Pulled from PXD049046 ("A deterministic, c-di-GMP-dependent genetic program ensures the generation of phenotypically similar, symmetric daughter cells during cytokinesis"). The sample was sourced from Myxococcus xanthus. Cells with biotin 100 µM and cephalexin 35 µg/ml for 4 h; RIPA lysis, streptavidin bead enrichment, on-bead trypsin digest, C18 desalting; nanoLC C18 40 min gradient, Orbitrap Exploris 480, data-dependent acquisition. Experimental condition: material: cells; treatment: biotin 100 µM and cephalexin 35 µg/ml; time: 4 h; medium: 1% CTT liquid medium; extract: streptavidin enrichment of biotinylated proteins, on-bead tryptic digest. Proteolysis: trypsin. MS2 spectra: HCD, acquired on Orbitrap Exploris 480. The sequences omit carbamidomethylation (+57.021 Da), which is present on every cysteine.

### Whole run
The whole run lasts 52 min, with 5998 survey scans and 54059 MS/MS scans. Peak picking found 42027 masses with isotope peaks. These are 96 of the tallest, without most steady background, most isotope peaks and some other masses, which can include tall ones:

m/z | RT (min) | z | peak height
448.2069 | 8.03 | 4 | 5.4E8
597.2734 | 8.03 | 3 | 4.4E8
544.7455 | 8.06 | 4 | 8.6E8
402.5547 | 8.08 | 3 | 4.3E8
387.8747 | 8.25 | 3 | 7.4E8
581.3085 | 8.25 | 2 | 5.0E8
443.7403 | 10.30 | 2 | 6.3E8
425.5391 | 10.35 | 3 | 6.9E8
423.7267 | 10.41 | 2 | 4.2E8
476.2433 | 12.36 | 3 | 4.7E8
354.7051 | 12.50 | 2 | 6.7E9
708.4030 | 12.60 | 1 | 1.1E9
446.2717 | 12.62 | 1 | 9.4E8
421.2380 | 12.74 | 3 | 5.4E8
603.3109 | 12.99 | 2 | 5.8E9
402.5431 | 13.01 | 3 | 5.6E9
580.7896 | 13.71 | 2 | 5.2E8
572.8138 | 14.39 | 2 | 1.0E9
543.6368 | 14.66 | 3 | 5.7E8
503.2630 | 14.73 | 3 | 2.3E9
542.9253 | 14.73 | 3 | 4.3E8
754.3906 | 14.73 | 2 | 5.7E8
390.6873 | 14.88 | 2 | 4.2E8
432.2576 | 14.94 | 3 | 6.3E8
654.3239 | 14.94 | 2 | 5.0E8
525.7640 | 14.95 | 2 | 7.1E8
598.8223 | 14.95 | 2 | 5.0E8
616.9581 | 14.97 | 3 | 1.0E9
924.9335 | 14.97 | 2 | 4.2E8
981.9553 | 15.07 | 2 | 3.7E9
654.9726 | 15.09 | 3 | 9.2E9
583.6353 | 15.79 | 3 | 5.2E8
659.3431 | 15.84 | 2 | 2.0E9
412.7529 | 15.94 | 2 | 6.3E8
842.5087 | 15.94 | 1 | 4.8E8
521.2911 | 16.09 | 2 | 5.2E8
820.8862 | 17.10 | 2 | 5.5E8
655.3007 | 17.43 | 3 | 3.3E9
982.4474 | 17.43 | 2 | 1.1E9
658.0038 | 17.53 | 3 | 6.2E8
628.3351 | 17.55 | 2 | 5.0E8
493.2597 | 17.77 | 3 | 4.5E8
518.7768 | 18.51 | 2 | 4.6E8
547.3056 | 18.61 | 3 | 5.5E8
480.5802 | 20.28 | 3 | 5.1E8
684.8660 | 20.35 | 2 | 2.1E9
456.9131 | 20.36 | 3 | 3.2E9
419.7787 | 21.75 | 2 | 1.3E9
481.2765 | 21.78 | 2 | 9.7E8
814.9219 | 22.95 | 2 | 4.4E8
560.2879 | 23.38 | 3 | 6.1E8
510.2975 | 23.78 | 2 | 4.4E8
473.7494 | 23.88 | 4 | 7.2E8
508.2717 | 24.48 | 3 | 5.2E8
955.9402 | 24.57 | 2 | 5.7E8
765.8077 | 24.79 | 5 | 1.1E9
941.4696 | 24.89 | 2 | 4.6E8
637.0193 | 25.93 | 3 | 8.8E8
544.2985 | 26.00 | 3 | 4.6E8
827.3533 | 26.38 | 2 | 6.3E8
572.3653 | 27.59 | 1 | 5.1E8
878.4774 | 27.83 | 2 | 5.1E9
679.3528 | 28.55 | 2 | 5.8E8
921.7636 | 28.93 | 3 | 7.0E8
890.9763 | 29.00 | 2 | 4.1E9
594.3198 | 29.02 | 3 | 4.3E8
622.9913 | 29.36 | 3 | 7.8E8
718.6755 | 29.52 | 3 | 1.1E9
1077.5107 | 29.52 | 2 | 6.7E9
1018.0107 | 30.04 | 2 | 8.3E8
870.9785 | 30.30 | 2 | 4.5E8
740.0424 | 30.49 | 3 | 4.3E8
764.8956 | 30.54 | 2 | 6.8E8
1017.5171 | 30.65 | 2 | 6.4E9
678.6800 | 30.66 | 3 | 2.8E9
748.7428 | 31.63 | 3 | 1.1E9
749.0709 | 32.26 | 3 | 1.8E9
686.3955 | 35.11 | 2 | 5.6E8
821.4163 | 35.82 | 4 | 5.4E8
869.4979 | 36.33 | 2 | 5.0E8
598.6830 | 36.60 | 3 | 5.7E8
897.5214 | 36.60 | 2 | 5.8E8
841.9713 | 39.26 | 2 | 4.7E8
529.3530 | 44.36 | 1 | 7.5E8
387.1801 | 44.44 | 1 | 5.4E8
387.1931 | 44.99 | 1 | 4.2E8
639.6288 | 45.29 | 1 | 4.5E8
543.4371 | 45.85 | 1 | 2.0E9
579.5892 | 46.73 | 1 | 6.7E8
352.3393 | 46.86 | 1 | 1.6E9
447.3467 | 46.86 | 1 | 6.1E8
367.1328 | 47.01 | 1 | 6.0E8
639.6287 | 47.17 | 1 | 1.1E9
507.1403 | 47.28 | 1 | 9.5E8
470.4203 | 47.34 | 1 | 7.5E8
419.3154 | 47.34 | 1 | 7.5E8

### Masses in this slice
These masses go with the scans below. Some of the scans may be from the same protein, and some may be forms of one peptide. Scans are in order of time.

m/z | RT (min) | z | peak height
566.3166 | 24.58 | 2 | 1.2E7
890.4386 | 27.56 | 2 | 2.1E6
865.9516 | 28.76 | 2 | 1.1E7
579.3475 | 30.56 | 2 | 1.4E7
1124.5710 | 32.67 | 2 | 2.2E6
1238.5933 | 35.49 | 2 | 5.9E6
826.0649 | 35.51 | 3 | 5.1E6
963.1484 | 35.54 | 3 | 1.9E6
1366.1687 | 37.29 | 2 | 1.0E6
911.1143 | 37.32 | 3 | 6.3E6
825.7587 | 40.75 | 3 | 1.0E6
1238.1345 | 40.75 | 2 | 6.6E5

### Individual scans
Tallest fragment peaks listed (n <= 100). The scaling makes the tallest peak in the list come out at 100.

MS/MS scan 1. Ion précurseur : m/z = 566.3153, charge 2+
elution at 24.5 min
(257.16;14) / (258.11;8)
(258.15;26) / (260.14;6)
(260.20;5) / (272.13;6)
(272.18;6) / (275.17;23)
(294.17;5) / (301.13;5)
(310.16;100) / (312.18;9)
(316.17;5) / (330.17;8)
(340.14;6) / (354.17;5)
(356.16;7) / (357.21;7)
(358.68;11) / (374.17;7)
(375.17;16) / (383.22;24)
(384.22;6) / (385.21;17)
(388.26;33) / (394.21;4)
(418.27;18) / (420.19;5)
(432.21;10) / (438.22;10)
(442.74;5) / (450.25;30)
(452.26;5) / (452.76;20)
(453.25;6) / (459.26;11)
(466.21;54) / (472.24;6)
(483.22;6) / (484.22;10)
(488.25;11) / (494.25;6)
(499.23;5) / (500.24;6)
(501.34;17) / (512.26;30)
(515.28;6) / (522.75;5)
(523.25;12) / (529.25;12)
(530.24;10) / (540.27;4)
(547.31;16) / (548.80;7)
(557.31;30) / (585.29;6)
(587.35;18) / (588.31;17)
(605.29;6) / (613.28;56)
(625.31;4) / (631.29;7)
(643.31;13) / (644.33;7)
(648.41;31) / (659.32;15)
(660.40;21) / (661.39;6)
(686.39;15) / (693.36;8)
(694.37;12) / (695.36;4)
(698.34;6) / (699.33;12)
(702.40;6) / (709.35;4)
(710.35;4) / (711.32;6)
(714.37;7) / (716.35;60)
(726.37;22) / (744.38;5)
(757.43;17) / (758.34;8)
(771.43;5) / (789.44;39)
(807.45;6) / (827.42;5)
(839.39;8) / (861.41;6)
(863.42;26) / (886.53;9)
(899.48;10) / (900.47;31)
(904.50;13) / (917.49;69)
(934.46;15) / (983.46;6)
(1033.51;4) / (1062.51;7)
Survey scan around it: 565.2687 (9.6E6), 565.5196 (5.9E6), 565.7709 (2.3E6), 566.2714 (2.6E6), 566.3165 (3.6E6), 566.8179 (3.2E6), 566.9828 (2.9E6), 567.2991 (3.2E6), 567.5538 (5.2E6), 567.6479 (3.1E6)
Proposed peptide: TLQELESALK
Probability: 99%
Protein: Enoyl-CoA hydratase (BHS09_18735, A0A4Y6DNI2)
Peak labels:
y8: 917.49
y7: 789.44
y8-NH3: 900.47
precursor-H2O 2+: 557.31
y8-H2O 2+: 450.25
y4: 418.27
y5: 547.31
y8-H2O: 899.48
internal LES: 330.17
b6: 714.37
b4: 472.24
y2: 260.20
y7-H2O: 771.43

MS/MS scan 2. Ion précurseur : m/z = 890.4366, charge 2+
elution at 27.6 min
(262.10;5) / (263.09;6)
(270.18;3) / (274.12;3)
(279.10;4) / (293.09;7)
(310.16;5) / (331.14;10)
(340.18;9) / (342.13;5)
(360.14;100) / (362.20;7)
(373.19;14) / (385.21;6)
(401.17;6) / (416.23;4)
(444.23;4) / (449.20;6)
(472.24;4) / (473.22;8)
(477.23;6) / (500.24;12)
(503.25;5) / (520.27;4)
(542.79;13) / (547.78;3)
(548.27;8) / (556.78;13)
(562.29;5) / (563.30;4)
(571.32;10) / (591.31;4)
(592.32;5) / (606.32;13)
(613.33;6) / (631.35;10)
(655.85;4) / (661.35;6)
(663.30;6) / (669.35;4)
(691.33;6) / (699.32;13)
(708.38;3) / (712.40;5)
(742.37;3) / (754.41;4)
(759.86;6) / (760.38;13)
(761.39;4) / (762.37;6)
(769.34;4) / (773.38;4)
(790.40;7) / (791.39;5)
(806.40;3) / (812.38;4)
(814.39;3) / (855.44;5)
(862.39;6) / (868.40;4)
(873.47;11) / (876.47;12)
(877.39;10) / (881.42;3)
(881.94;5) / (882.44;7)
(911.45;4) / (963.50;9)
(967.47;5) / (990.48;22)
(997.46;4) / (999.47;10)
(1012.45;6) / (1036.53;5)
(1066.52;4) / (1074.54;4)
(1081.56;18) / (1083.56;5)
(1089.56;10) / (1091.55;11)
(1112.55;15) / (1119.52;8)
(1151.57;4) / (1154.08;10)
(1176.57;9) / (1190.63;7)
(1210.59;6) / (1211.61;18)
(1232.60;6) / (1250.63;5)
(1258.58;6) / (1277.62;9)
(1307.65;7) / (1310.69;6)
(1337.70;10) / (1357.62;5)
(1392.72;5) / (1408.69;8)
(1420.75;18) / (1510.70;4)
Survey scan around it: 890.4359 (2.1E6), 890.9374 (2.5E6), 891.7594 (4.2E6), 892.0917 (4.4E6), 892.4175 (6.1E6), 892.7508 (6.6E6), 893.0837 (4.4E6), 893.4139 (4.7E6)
Proposed peptide: AVVDYLEKYPELPED
Probability: 99%
Protein: Uncharacterized protein (HNV28_27930, A0A7Y4IMR1)
Peak labels:
y3: 360.14
y8: 990.48
b9: 1081.56
b12: 1420.75
y6: 699.32
internal PEL: 340.18
y9: 1119.52
b5: 548.27
y4: 473.22
b11: 1307.65
b7: 790.40
precursor-NH3 2+ iso1: 882.44
y2: 263.09
b4: 385.21
y7: 862.39
y10: 1232.60
b6: 661.35
precursor-NH3 2+: 881.94
y3-H2O: 342.13
internal YPEL: 503.25
y12: 1510.70
a5: 520.27
precursor-H2O 2+: 881.42
b3: 270.18

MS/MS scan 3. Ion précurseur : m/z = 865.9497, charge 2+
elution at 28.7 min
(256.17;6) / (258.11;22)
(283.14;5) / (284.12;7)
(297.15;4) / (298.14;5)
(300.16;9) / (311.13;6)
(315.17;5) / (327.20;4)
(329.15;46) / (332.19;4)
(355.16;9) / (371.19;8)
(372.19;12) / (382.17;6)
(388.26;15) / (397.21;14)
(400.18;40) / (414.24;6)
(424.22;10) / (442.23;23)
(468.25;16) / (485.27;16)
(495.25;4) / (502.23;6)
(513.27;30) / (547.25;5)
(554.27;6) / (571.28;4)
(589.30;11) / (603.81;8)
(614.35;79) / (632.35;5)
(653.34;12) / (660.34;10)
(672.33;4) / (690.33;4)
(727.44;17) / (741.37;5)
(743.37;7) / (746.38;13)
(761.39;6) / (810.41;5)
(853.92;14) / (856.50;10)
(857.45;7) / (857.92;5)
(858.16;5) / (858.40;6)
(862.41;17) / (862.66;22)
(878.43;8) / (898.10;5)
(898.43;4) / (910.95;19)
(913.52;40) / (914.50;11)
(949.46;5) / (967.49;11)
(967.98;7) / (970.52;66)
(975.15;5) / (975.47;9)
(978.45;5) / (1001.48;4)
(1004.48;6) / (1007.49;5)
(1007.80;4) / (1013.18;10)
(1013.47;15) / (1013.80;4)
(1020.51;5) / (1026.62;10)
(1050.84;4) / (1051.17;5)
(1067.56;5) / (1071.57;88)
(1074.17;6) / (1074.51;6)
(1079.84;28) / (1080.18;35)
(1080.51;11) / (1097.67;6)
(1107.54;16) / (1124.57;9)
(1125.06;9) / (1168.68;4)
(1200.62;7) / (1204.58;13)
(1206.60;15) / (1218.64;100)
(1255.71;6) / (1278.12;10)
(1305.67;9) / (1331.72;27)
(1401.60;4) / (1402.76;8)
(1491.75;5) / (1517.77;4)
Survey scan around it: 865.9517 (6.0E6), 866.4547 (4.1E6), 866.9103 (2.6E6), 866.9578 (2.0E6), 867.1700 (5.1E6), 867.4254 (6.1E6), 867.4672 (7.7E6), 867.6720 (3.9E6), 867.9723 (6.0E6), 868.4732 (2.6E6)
Proposed peptide: AAADALFTGGELPEGLAK
Probability: 99%
Protein: Uncharacterized protein (HNV28_27930, A0A7Y4IMR1)
Peak labels:
y12: 1218.64
y11: 1071.57
y6: 614.35
y10: 970.52
b4: 329.15
b5: 400.18
b6: 513.27
y13: 1331.72
internal AAD: 258.11
y7: 727.44
a6: 485.27
internal PEGLA: 468.25
y4: 388.26
internal GELP: 397.21
a5: 372.19
b7: 660.34
internal DAL: 300.16
internal ADAL: 371.19
y14: 1402.76
y12-H2O: 1200.62
internal PEG: 284.12
b8-H2O: 743.37
b8: 761.39
b5-H2O: 382.17
b11: 1004.48
b4-H2O: 311.13
internal ALF: 332.19
b6-H2O: 495.25

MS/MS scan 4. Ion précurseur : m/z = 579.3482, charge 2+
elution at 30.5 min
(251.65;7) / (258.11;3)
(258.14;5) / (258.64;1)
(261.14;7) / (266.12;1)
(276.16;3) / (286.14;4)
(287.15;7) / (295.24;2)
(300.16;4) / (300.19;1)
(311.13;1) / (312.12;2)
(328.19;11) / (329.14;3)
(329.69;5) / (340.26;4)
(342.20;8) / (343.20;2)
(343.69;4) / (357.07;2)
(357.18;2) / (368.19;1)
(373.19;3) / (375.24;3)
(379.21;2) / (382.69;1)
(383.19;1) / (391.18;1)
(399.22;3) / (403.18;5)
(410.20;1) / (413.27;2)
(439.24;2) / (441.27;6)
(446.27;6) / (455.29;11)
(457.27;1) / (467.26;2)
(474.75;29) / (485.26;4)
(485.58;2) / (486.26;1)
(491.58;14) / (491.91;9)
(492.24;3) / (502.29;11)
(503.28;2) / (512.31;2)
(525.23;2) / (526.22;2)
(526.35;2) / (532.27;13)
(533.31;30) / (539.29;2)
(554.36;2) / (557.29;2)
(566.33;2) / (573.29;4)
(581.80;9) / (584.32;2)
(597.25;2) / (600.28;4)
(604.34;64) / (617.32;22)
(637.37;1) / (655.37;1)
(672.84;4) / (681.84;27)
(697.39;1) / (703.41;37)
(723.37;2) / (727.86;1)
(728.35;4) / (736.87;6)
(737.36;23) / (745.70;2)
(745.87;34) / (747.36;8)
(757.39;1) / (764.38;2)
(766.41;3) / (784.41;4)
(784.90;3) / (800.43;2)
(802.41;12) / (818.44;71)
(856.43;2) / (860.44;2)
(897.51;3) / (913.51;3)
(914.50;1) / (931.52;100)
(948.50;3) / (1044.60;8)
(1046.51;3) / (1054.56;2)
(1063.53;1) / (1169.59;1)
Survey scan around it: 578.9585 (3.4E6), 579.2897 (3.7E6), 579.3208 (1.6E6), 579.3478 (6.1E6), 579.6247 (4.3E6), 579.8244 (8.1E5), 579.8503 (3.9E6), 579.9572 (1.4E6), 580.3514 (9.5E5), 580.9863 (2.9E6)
Proposed peptide: LLLDVASALSR
Probability: 99%
Protein: Arginine--tRNA ligase (argS, Q8KRC6)
Peak labels:
y9: 931.52
y8: 818.44
y6: 604.34
y7: 703.41
y5: 533.31
b4: 455.29
internal LDV: 328.19
internal LLD: 342.20
y10: 1044.60
y4: 446.27
internal LLDV: 441.27
internal VAS: 258.14
internal DVA: 286.14
b3: 340.26
y3: 375.24
y9-H2O: 913.51
internal LDVA: 399.22
y8-H2O: 800.43
y7-H2O 2+: 343.20
b5: 554.36
y9-NH3: 914.50
Another precursor seems to contribute: MLQEAVDALFDNGRR, 3+, precursor 578.95. Ions: b3 373.19, y4 502.29, y6 764.38, y8 948.50, y9 1063.53

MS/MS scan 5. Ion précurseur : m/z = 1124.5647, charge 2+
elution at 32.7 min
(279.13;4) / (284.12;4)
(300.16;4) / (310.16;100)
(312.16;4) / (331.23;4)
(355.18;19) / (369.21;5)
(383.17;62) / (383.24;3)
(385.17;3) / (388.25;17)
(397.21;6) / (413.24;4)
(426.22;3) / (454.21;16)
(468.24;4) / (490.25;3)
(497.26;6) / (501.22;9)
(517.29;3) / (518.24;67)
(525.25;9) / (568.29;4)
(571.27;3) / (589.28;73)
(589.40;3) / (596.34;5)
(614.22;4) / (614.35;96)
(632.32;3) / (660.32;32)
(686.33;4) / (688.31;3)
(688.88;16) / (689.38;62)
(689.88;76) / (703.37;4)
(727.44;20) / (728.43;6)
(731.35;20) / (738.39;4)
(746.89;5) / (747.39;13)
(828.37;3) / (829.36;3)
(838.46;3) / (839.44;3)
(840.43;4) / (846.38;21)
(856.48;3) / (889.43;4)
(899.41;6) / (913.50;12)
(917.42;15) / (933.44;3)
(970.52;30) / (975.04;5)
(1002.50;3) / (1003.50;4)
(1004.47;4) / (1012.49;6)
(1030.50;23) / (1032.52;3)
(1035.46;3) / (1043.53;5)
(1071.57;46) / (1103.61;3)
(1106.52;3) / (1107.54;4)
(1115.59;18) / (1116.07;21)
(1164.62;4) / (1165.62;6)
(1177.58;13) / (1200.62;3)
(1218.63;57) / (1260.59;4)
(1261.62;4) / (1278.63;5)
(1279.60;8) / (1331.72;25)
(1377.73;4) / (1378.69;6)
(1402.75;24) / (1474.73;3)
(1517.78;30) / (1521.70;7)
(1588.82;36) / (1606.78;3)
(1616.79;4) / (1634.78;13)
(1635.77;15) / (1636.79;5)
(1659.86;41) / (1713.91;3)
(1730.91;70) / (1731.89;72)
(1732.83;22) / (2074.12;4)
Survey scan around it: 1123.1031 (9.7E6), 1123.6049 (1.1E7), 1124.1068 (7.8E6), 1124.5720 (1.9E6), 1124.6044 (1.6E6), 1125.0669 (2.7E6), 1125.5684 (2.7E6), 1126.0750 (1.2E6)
Compared with scan 3, the neutral mass is about 517.23 Da heavier. Recurring here: that scan's y4, y6, y7, y10, y11, y12, y13 and y14. Moved by the same mass: scan 3's b4 to 846.38 (b6 here), b5 to 917.42 (b7 here), b6 to 1030.50 (b8 here), b7 to 1177.58 (b9 here), b8 to 1278.63 (b10 here).
Proposed peptide: YK(+226.08)AAADALFTGGELPEGLAK
Probability: 85%
Alternatives: other [15%]
Protein: Uncharacterized protein (HNV28_27930, A0A7Y4IMR1)
Peak labels:
y6: 614.35
b3: 589.28
y18: 1730.91
b2: 518.24
y12: 1218.63
y11: 1071.57
y17: 1659.86
y16: 1588.82
b4: 660.32
y15: 1517.78
y10: 970.52
y13: 1331.72
y14: 1402.75
b8: 1030.50
b6: 846.38
b5: 731.35
y7: 727.44
y4: 388.25
b7: 917.42
b14 iso1: 1635.77
b14: 1634.78
b9: 1177.58
y9: 913.50
b2-NH3: 501.22
b13: 1521.70
b7-H2O: 899.41
b8-H2O: 1012.49
internal K(+226.08)AA: 497.26
internal GELP: 397.21
b10: 1278.63
y6-H2O: 596.34
internal DAL: 300.16
internal PEGLA: 468.24
internal PEG: 284.12
b14-H2O: 1616.79
y3: 331.23
a8 iso1: 1003.50
a7: 889.43
b10-H2O: 1260.59
b6-H2O: 828.37
internal K(+226.08)A: 426.22
a14: 1606.78
y8: 856.48
a2: 490.25
a8: 1002.50
y8-NH3: 839.44
a4: 632.32
y12-H2O: 1200.62
y5: 517.29
b3-H2O: 571.27
y8-H2O: 838.46
b12-NH3 2+: 688.31
b6-NH3: 829.36

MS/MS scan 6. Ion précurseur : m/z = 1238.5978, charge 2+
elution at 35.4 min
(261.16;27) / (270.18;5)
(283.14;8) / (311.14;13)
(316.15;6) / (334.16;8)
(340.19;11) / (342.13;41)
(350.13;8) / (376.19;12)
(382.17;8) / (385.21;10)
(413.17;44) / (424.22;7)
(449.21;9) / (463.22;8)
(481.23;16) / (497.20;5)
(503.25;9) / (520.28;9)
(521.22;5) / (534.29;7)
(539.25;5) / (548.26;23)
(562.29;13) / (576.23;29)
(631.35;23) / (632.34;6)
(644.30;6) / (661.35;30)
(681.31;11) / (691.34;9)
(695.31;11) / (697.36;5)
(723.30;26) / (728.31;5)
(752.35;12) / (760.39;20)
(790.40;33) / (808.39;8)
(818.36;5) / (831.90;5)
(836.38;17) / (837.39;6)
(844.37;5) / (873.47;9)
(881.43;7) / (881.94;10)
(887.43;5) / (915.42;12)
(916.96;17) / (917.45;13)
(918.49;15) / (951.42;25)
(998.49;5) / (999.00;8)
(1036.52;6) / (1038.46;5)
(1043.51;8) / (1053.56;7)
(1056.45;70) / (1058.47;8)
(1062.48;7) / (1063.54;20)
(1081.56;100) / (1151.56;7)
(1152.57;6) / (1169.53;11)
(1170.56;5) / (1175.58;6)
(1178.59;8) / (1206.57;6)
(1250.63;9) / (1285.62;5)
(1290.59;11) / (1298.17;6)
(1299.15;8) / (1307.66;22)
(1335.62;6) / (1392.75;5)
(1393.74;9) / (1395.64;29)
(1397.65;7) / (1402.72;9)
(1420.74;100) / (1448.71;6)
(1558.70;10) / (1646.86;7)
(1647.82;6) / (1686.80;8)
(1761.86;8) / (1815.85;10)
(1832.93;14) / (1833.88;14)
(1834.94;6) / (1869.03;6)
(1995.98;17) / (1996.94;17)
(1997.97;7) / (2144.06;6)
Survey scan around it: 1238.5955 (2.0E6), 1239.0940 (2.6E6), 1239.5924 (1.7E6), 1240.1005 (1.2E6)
Compared with scan 2, this peptide measures about 696.32 Da heavier. The peaks in common include that scan's b3, b4, b6, b7, b9, b11 and b12. Moved by the same mass: scan 2's y3 to 1056.45 (y9 here), y4 to 1169.53 (y10 here), y6 to 1395.64 (y12 here), y7 to 1558.70 (y13 here), y8 to 1686.80 (y14 here).
Proposed peptide: AVVDYLEKYPELPEDAYFLDS
Probability: 99%
Protein: Uncharacterized protein (HNV28_27930, A0A7Y4IMR1)
Peak labels:
b9: 1081.56
b12: 1420.74
y9: 1056.45
internal PEDA: 413.17
internal PED: 342.13
b7: 790.40
b6: 661.35
internal PEDAY: 576.23
y12: 1395.64
internal FL: 261.16
internal PEDAYF: 723.30
b11: 1307.66
b9-H2O: 1063.54
b17: 1995.98
b16 2+: 916.96
y4: 481.23
b8: 918.49
b16: 1832.93
internal YF: 311.14
internal FLD: 376.19
internal PELPED: 681.31
internal PEL: 340.19
y10: 1169.53
y15: 1815.85
y13: 1558.70
b4: 385.21
b15 2+ iso1: 881.94
b12-H2O: 1402.72
internal YPEL: 503.25
y14: 1686.80
b17 2+ iso1: 999.00
internal DAY: 350.13
b10: 1178.59
internal AYF: 382.17
internal YF-CO: 283.14
y4-H2O: 463.22
y3: 334.16
b15: 1761.86
b15 2+: 881.43
a9: 1053.56
internal YLEK: 534.29
internal YFL: 424.22
b14: 1646.86
y5: 644.30
y3-H2O: 316.15
y9-H2O: 1038.46
b17 2+: 998.49
internal YFLD: 539.25
b3: 270.18
internal DAYF: 497.20
internal DYLE: 521.22

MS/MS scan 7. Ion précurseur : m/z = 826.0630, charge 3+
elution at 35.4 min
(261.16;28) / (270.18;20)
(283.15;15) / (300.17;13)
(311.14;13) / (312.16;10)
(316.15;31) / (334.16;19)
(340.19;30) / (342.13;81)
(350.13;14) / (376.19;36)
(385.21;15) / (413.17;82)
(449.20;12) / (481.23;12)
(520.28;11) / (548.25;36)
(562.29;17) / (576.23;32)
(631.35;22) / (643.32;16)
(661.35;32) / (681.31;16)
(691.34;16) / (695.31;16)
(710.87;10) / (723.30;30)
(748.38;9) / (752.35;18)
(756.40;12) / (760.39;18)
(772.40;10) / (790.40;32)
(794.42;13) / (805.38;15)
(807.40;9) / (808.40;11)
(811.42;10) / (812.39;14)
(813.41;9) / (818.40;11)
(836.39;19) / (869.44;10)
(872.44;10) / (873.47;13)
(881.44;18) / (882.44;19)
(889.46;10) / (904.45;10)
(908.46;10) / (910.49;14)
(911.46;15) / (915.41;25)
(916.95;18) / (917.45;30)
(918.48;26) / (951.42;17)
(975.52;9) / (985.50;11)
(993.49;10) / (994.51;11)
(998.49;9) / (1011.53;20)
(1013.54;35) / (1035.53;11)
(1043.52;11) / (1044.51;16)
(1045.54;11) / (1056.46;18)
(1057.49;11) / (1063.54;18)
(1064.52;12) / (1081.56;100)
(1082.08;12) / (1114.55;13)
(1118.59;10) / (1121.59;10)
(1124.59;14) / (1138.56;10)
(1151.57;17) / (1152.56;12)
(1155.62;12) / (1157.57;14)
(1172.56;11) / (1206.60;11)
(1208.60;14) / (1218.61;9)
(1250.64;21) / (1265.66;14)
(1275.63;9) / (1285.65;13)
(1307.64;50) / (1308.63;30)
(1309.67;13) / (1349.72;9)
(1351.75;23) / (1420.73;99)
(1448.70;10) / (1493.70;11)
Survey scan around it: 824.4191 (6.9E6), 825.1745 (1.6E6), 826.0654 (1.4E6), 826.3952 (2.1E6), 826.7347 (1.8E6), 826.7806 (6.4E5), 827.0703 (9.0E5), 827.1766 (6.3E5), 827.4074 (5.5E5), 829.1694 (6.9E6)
The same neutral mass as scan 6, at another charge and at about the same time. Recurring here: scan 6's b11, b12, b15 2+, b16 2+, b17 2+, y3, y4 and y9.
Proposed peptide: AVVDYLEKYPELPEDAYFLDS
Probability: 99%
Protein: Uncharacterized protein (HNV28_27930, A0A7Y4IMR1)
Peak labels:
b9: 1081.56
b12: 1420.73
internal PEDA: 413.17
internal PED: 342.13
b11: 1307.64
internal FLD: 376.19
b6: 661.35
b7: 790.40
y3-H2O: 316.15
internal PEL: 340.19
internal PEDAYF: 723.30
b16 2+ iso1: 917.45
b3: 270.18
y3: 334.16
b15 2+: 881.44
y9: 1056.46
b9-H2O: 1063.54
b16 2+: 916.95
internal PELPED: 681.31
b4: 385.21
internal DAY: 350.13
b9-NH3: 1064.52
y4: 481.23
b15-H2O 2+: 872.44
b7-H2O: 772.40
b12 2+: 710.87
b17 2+: 998.49

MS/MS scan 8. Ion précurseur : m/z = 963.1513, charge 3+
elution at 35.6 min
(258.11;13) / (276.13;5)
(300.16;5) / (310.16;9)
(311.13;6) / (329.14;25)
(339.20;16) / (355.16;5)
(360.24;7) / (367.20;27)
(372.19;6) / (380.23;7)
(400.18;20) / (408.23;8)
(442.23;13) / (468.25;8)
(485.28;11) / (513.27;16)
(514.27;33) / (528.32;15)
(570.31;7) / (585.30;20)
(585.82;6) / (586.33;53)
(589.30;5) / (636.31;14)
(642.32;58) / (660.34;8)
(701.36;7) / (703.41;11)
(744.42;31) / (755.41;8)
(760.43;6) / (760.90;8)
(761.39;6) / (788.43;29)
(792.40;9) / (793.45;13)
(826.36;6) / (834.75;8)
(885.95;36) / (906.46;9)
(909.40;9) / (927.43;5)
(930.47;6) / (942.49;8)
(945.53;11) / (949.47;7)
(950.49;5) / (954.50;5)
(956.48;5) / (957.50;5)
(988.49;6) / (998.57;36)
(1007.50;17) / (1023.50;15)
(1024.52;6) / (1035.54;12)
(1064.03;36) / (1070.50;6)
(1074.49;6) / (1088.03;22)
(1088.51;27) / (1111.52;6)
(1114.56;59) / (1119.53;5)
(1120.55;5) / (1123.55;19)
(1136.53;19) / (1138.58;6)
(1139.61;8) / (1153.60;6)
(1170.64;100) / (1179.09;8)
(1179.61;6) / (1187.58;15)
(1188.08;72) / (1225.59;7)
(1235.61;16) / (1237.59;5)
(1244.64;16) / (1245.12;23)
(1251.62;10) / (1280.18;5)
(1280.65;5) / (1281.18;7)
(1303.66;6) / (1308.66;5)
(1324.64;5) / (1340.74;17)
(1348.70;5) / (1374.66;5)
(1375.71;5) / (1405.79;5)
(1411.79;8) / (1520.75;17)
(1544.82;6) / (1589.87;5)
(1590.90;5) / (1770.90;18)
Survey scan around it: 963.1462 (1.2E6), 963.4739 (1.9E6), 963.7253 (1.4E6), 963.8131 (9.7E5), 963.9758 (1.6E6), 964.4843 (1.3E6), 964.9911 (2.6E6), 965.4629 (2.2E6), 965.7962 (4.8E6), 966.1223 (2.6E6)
Relative to scan 3, the neutral mass is about 1156.55 Da heavier. The peaks in common include that scan's b4, b5, b6, b7 and b8. Moved by the same mass: that scan's y6 to 1770.90 (y14 here).
Proposed peptide: AAADALFTGGELPEGLAK(+226.08)TFDPEGKR
Probability: 75%
Alternatives: other [25%]
Protein: Uncharacterized protein (HNV28_27930, A0A7Y4IMR1), if the peptide is right
Peak labels:
y20 2+: 1188.08
y19 2+: 1114.56
b7-H2O: 642.32
y5: 586.33
y14 2+: 885.95
y18 2+: 1064.03
b4: 329.14
b5: 400.18
y14: 1770.90
b6: 513.27
y21 2+: 1244.64
y21-H2O 2+: 1235.61
internal AAD: 258.11
y17 2+: 1035.54
a6: 485.28
y15 2+: 942.49
internal PEGLA: 468.25
y20-H2O 2+: 1179.09
b7: 660.34
y3: 360.24
y8: 949.47
y6: 701.36
y9: 1303.66
b8: 761.39
a5: 372.19
b4-H2O: 311.13
y10: 1374.66
internal DAL: 300.16

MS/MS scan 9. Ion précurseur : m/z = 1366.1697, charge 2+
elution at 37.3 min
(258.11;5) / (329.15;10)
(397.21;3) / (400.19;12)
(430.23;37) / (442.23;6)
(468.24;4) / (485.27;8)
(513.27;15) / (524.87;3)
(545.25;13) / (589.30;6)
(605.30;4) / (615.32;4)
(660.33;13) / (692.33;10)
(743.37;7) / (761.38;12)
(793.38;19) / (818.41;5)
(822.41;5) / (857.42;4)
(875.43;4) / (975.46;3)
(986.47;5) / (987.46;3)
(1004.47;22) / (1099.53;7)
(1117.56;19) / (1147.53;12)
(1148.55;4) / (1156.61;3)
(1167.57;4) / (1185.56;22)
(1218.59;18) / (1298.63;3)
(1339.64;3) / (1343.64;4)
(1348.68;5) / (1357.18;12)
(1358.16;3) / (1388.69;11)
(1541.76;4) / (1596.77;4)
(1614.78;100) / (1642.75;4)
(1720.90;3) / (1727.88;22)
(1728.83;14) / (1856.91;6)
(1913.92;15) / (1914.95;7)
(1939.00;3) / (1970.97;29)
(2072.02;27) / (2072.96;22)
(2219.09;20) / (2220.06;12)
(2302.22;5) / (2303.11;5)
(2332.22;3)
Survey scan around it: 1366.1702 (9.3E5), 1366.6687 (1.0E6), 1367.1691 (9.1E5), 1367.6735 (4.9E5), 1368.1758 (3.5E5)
Relative to scan 3, the neutral mass is about 1000.44 Da heavier. Shared peaks include that scan's b4, b5, b6, b7, b8 and b11. Shifted by that mass: scan 3's y4 to 1388.69 (y11 here), y6 to 1614.78 (y13 here), y7 to 1727.88 (y14 here), y10 to 1970.97 (y17 here), y11 to 2072.02 (y18 here).
Proposed peptide: AAADALFTGGELPEGLAK(+226.08)TFDPEGK
Probability: 90%
Protein: Uncharacterized protein (HNV28_27930, A0A7Y4IMR1)
Peak labels:
y13: 1614.78
y4: 430.23
y17: 1970.97
y18: 2072.02
y14: 1727.88
b11: 1004.47
y19: 2219.09
b12: 1117.56
y7: 793.38
y9: 1218.59
y16: 1913.92
b6: 513.27
y5: 545.25
b7: 660.33
b8: 761.38
precursor-H2O 2+: 1357.18
y8: 1147.53
b5: 400.19
y11: 1388.69
y6: 692.33
b4: 329.15
a6: 485.27
b12-H2O: 1099.53
b8-H2O: 743.37
y15: 1856.91
internal AAD: 258.11
b9: 818.41
internal PEGLAK(+226.08): 822.41
b11-H2O: 986.47
internal PEGLA: 468.24
y13-H2O: 1596.77
b10: 875.43
b14: 1343.64
b10-H2O: 857.42
b18: 1939.00

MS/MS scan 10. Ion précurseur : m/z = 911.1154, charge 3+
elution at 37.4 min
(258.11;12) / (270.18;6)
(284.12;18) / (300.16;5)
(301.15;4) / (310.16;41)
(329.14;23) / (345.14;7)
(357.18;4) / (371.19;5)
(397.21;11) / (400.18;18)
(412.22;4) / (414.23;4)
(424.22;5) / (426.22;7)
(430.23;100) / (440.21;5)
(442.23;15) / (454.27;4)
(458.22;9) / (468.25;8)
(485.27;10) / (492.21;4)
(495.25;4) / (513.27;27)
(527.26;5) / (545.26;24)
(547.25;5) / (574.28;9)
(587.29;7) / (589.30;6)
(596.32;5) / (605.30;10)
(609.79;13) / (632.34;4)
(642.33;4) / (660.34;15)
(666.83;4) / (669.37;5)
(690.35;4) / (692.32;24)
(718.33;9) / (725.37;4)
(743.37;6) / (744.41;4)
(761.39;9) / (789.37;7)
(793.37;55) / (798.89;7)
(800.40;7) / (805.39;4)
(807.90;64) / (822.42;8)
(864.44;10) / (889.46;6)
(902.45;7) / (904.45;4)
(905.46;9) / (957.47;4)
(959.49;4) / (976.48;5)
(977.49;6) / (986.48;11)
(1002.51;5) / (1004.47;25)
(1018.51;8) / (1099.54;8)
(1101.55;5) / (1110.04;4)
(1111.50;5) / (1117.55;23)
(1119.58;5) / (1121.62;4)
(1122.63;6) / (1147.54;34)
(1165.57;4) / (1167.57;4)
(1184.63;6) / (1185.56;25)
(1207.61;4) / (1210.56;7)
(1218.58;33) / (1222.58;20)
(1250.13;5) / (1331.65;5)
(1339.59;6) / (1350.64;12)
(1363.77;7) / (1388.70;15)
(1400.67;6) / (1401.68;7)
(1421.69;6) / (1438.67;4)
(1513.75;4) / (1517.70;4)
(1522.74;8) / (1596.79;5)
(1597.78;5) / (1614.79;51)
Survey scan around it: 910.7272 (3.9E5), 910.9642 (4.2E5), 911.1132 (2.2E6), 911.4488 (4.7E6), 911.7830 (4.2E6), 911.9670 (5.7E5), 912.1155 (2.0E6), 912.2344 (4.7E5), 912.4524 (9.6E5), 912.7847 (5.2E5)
Same neutral mass as scan 9, at another charge and at about the same time. Recurring here: scan 9's y4, y5, y6, y7, y8, y9, y11 and y13.
Proposed peptide: AAADALFTGGELPEGLAK(+226.08)TFDPEGK
Probability: 90%
Protein: Uncharacterized protein (HNV28_27930, A0A7Y4IMR1)
Peak labels:
y4: 430.23
y13 2+: 807.90
y7: 793.37
y13: 1614.79
y8: 1147.54
y9: 1218.58
b6: 513.27
b11: 1004.47
y5: 545.26
y6: 692.32
b12: 1117.55
b4: 329.14
b5: 400.18
internal PEG: 284.12
y11: 1388.70
b7: 660.34
y9 2+: 609.79
internal AAD: 258.11
internal GELP: 397.21
y14 2+: 864.44
a6: 485.27
y8 2+: 574.28
b8: 761.39
internal K(+226.08)TFD: 718.33
internal PEGLA: 468.25
b12-H2O: 1099.54
internal PEGLAK(+226.08): 822.42
y13-H2O 2+: 798.89
b9-H2O: 800.40
b15 iso1: 1401.68
internal TGGE: 345.14
internal AK(+226.08): 426.22
b8-H2O: 743.37
a11 iso1: 977.49
b15: 1400.67
y13-NH3: 1597.78
y13-H2O: 1596.79
a11: 976.48
internal DAL: 300.16
y10: 1331.65
internal ADAL: 371.19
y4-H2O: 412.22
a7: 632.34
a4: 301.15
internal GGEL: 357.18
y16 2+: 957.47
b7-H2O: 642.33
b16: 1513.75
y19 2+: 1110.04
b6-H2O: 495.25

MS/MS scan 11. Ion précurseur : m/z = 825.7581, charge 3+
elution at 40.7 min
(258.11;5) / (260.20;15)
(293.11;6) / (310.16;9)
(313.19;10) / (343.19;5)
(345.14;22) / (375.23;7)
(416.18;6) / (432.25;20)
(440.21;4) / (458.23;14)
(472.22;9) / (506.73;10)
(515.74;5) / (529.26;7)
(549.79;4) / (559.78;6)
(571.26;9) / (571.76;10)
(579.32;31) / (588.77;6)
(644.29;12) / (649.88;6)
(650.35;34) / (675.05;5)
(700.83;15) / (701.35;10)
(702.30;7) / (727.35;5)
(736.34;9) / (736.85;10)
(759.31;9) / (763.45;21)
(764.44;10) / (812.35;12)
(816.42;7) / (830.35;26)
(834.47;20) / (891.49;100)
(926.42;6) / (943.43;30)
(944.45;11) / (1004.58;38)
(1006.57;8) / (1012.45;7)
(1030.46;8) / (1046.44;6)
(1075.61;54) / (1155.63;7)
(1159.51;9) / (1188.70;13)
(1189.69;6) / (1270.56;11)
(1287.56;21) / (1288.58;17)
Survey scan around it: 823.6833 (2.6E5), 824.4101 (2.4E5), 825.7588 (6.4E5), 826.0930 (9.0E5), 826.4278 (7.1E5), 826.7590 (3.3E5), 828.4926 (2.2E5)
Proposed peptide: IQTDDADALSEQIALGAIAFGDLK
Probability: 99%
Protein: Arginine--tRNA ligase (argS, Q8KRC6)
Peak labels:
y9: 891.49
y11: 1075.61
y10: 1004.58
y6: 650.35
y5: 579.32
b9: 943.43
b8: 830.35
internal QTD: 345.14
b12: 1287.56
y7: 763.45
y4: 432.25
y8: 834.47
y2: 260.20
b4: 458.23
y12: 1188.70
b8-H2O: 812.35
b6: 644.29
b12-NH3: 1270.56
internal QIA: 313.19
b11: 1159.51
b7: 759.31
b10: 1030.46
b10-H2O: 1012.45
y3: 375.23
b9-NH3: 926.42
y13-H2O 2+: 649.88
internal EQ: 258.11
b3: 343.19
b4-H2O: 440.21

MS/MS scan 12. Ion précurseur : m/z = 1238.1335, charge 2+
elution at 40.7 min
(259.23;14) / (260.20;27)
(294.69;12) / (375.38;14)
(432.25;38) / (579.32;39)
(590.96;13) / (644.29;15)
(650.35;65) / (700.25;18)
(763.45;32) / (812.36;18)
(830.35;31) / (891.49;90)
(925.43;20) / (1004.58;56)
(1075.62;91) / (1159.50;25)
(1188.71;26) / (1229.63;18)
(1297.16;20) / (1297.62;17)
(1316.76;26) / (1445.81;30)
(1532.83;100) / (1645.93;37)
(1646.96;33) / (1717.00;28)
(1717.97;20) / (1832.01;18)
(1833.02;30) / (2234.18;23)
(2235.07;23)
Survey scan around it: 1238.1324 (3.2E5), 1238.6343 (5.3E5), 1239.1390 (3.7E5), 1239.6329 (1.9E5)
The same neutral mass as scan 11, in a different charge state and at about the same time. The peaks in common include scan 11's y4, y5, y6, y7, y9, y10, y11 and y12.
Proposed peptide: IQTDDADALSEQIALGAIAFGDLK
Probability: 99%
Protein: Arginine--tRNA ligase (argS, Q8KRC6)
Peak labels:
y15: 1532.83
y11: 1075.62
y9: 891.49
y6: 650.35
y10: 1004.58
y5: 579.32
y4: 432.25
y16: 1645.93
y7: 763.45
b8: 830.35
y14: 1445.81
y18 iso1: 1833.02
y2: 260.20
y12: 1188.71
y13: 1316.76
b11: 1159.50
b9-H2O: 925.43
y18: 1832.01
b8-H2O: 812.36
precursor-NH3 2+: 1229.63
b6: 644.29

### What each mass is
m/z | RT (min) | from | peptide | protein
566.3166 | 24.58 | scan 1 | TLQELESALK | Enoyl-CoA hydratase (A0A4Y6DNI2)
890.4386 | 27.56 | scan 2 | AVVDYLEKYPELPED | Uncharacterized protein (A0A7Y4IMR1)
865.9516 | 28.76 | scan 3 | AAADALFTGGELPEGLAK | Uncharacterized protein (A0A7Y4IMR1)
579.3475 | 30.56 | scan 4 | LLLDVASALSR | argS
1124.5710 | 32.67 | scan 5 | YK(+226.08)AAADALFTGGELPEGLAK | Uncharacterized protein (A0A7Y4IMR1)
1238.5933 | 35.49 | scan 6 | AVVDYLEKYPELPEDAYFLDS | Uncharacterized protein (A0A7Y4IMR1)
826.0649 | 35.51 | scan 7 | AVVDYLEKYPELPEDAYFLDS | Uncharacterized protein (A0A7Y4IMR1)
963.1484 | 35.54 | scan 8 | AAADALFTGGELPEGLAK(+226.08)TFDPEGKR (uncertain) | Uncharacterized protein (A0A7Y4IMR1), if the peptide is right
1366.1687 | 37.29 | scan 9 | AAADALFTGGELPEGLAK(+226.08)TFDPEGK | Uncharacterized protein (A0A7Y4IMR1)
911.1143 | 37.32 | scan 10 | AAADALFTGGELPEGLAK(+226.08)TFDPEGK | Uncharacterized protein (A0A7Y4IMR1)
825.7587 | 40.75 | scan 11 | IQTDDADALSEQIALGAIAFGDLK | argS
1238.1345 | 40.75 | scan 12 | IQTDDADALSEQIALGAIAFGDLK | argS

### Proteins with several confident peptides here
- Scans 2, 3, 5, 6, 7, 9 and 10: 5 peptides of Uncharacterized protein (HNV28_27930, A0A7Y4IMR1). These scans cover residues 55-81 and 104-124 of its 187 residues. Scan 8 may belong here too.
- Scans 4, 11 and 12: 2 peptides of Arginine--tRNA ligase (argS, Q8KRC6). These scans cover residues 404-427 and 512-522 of its 573 residues.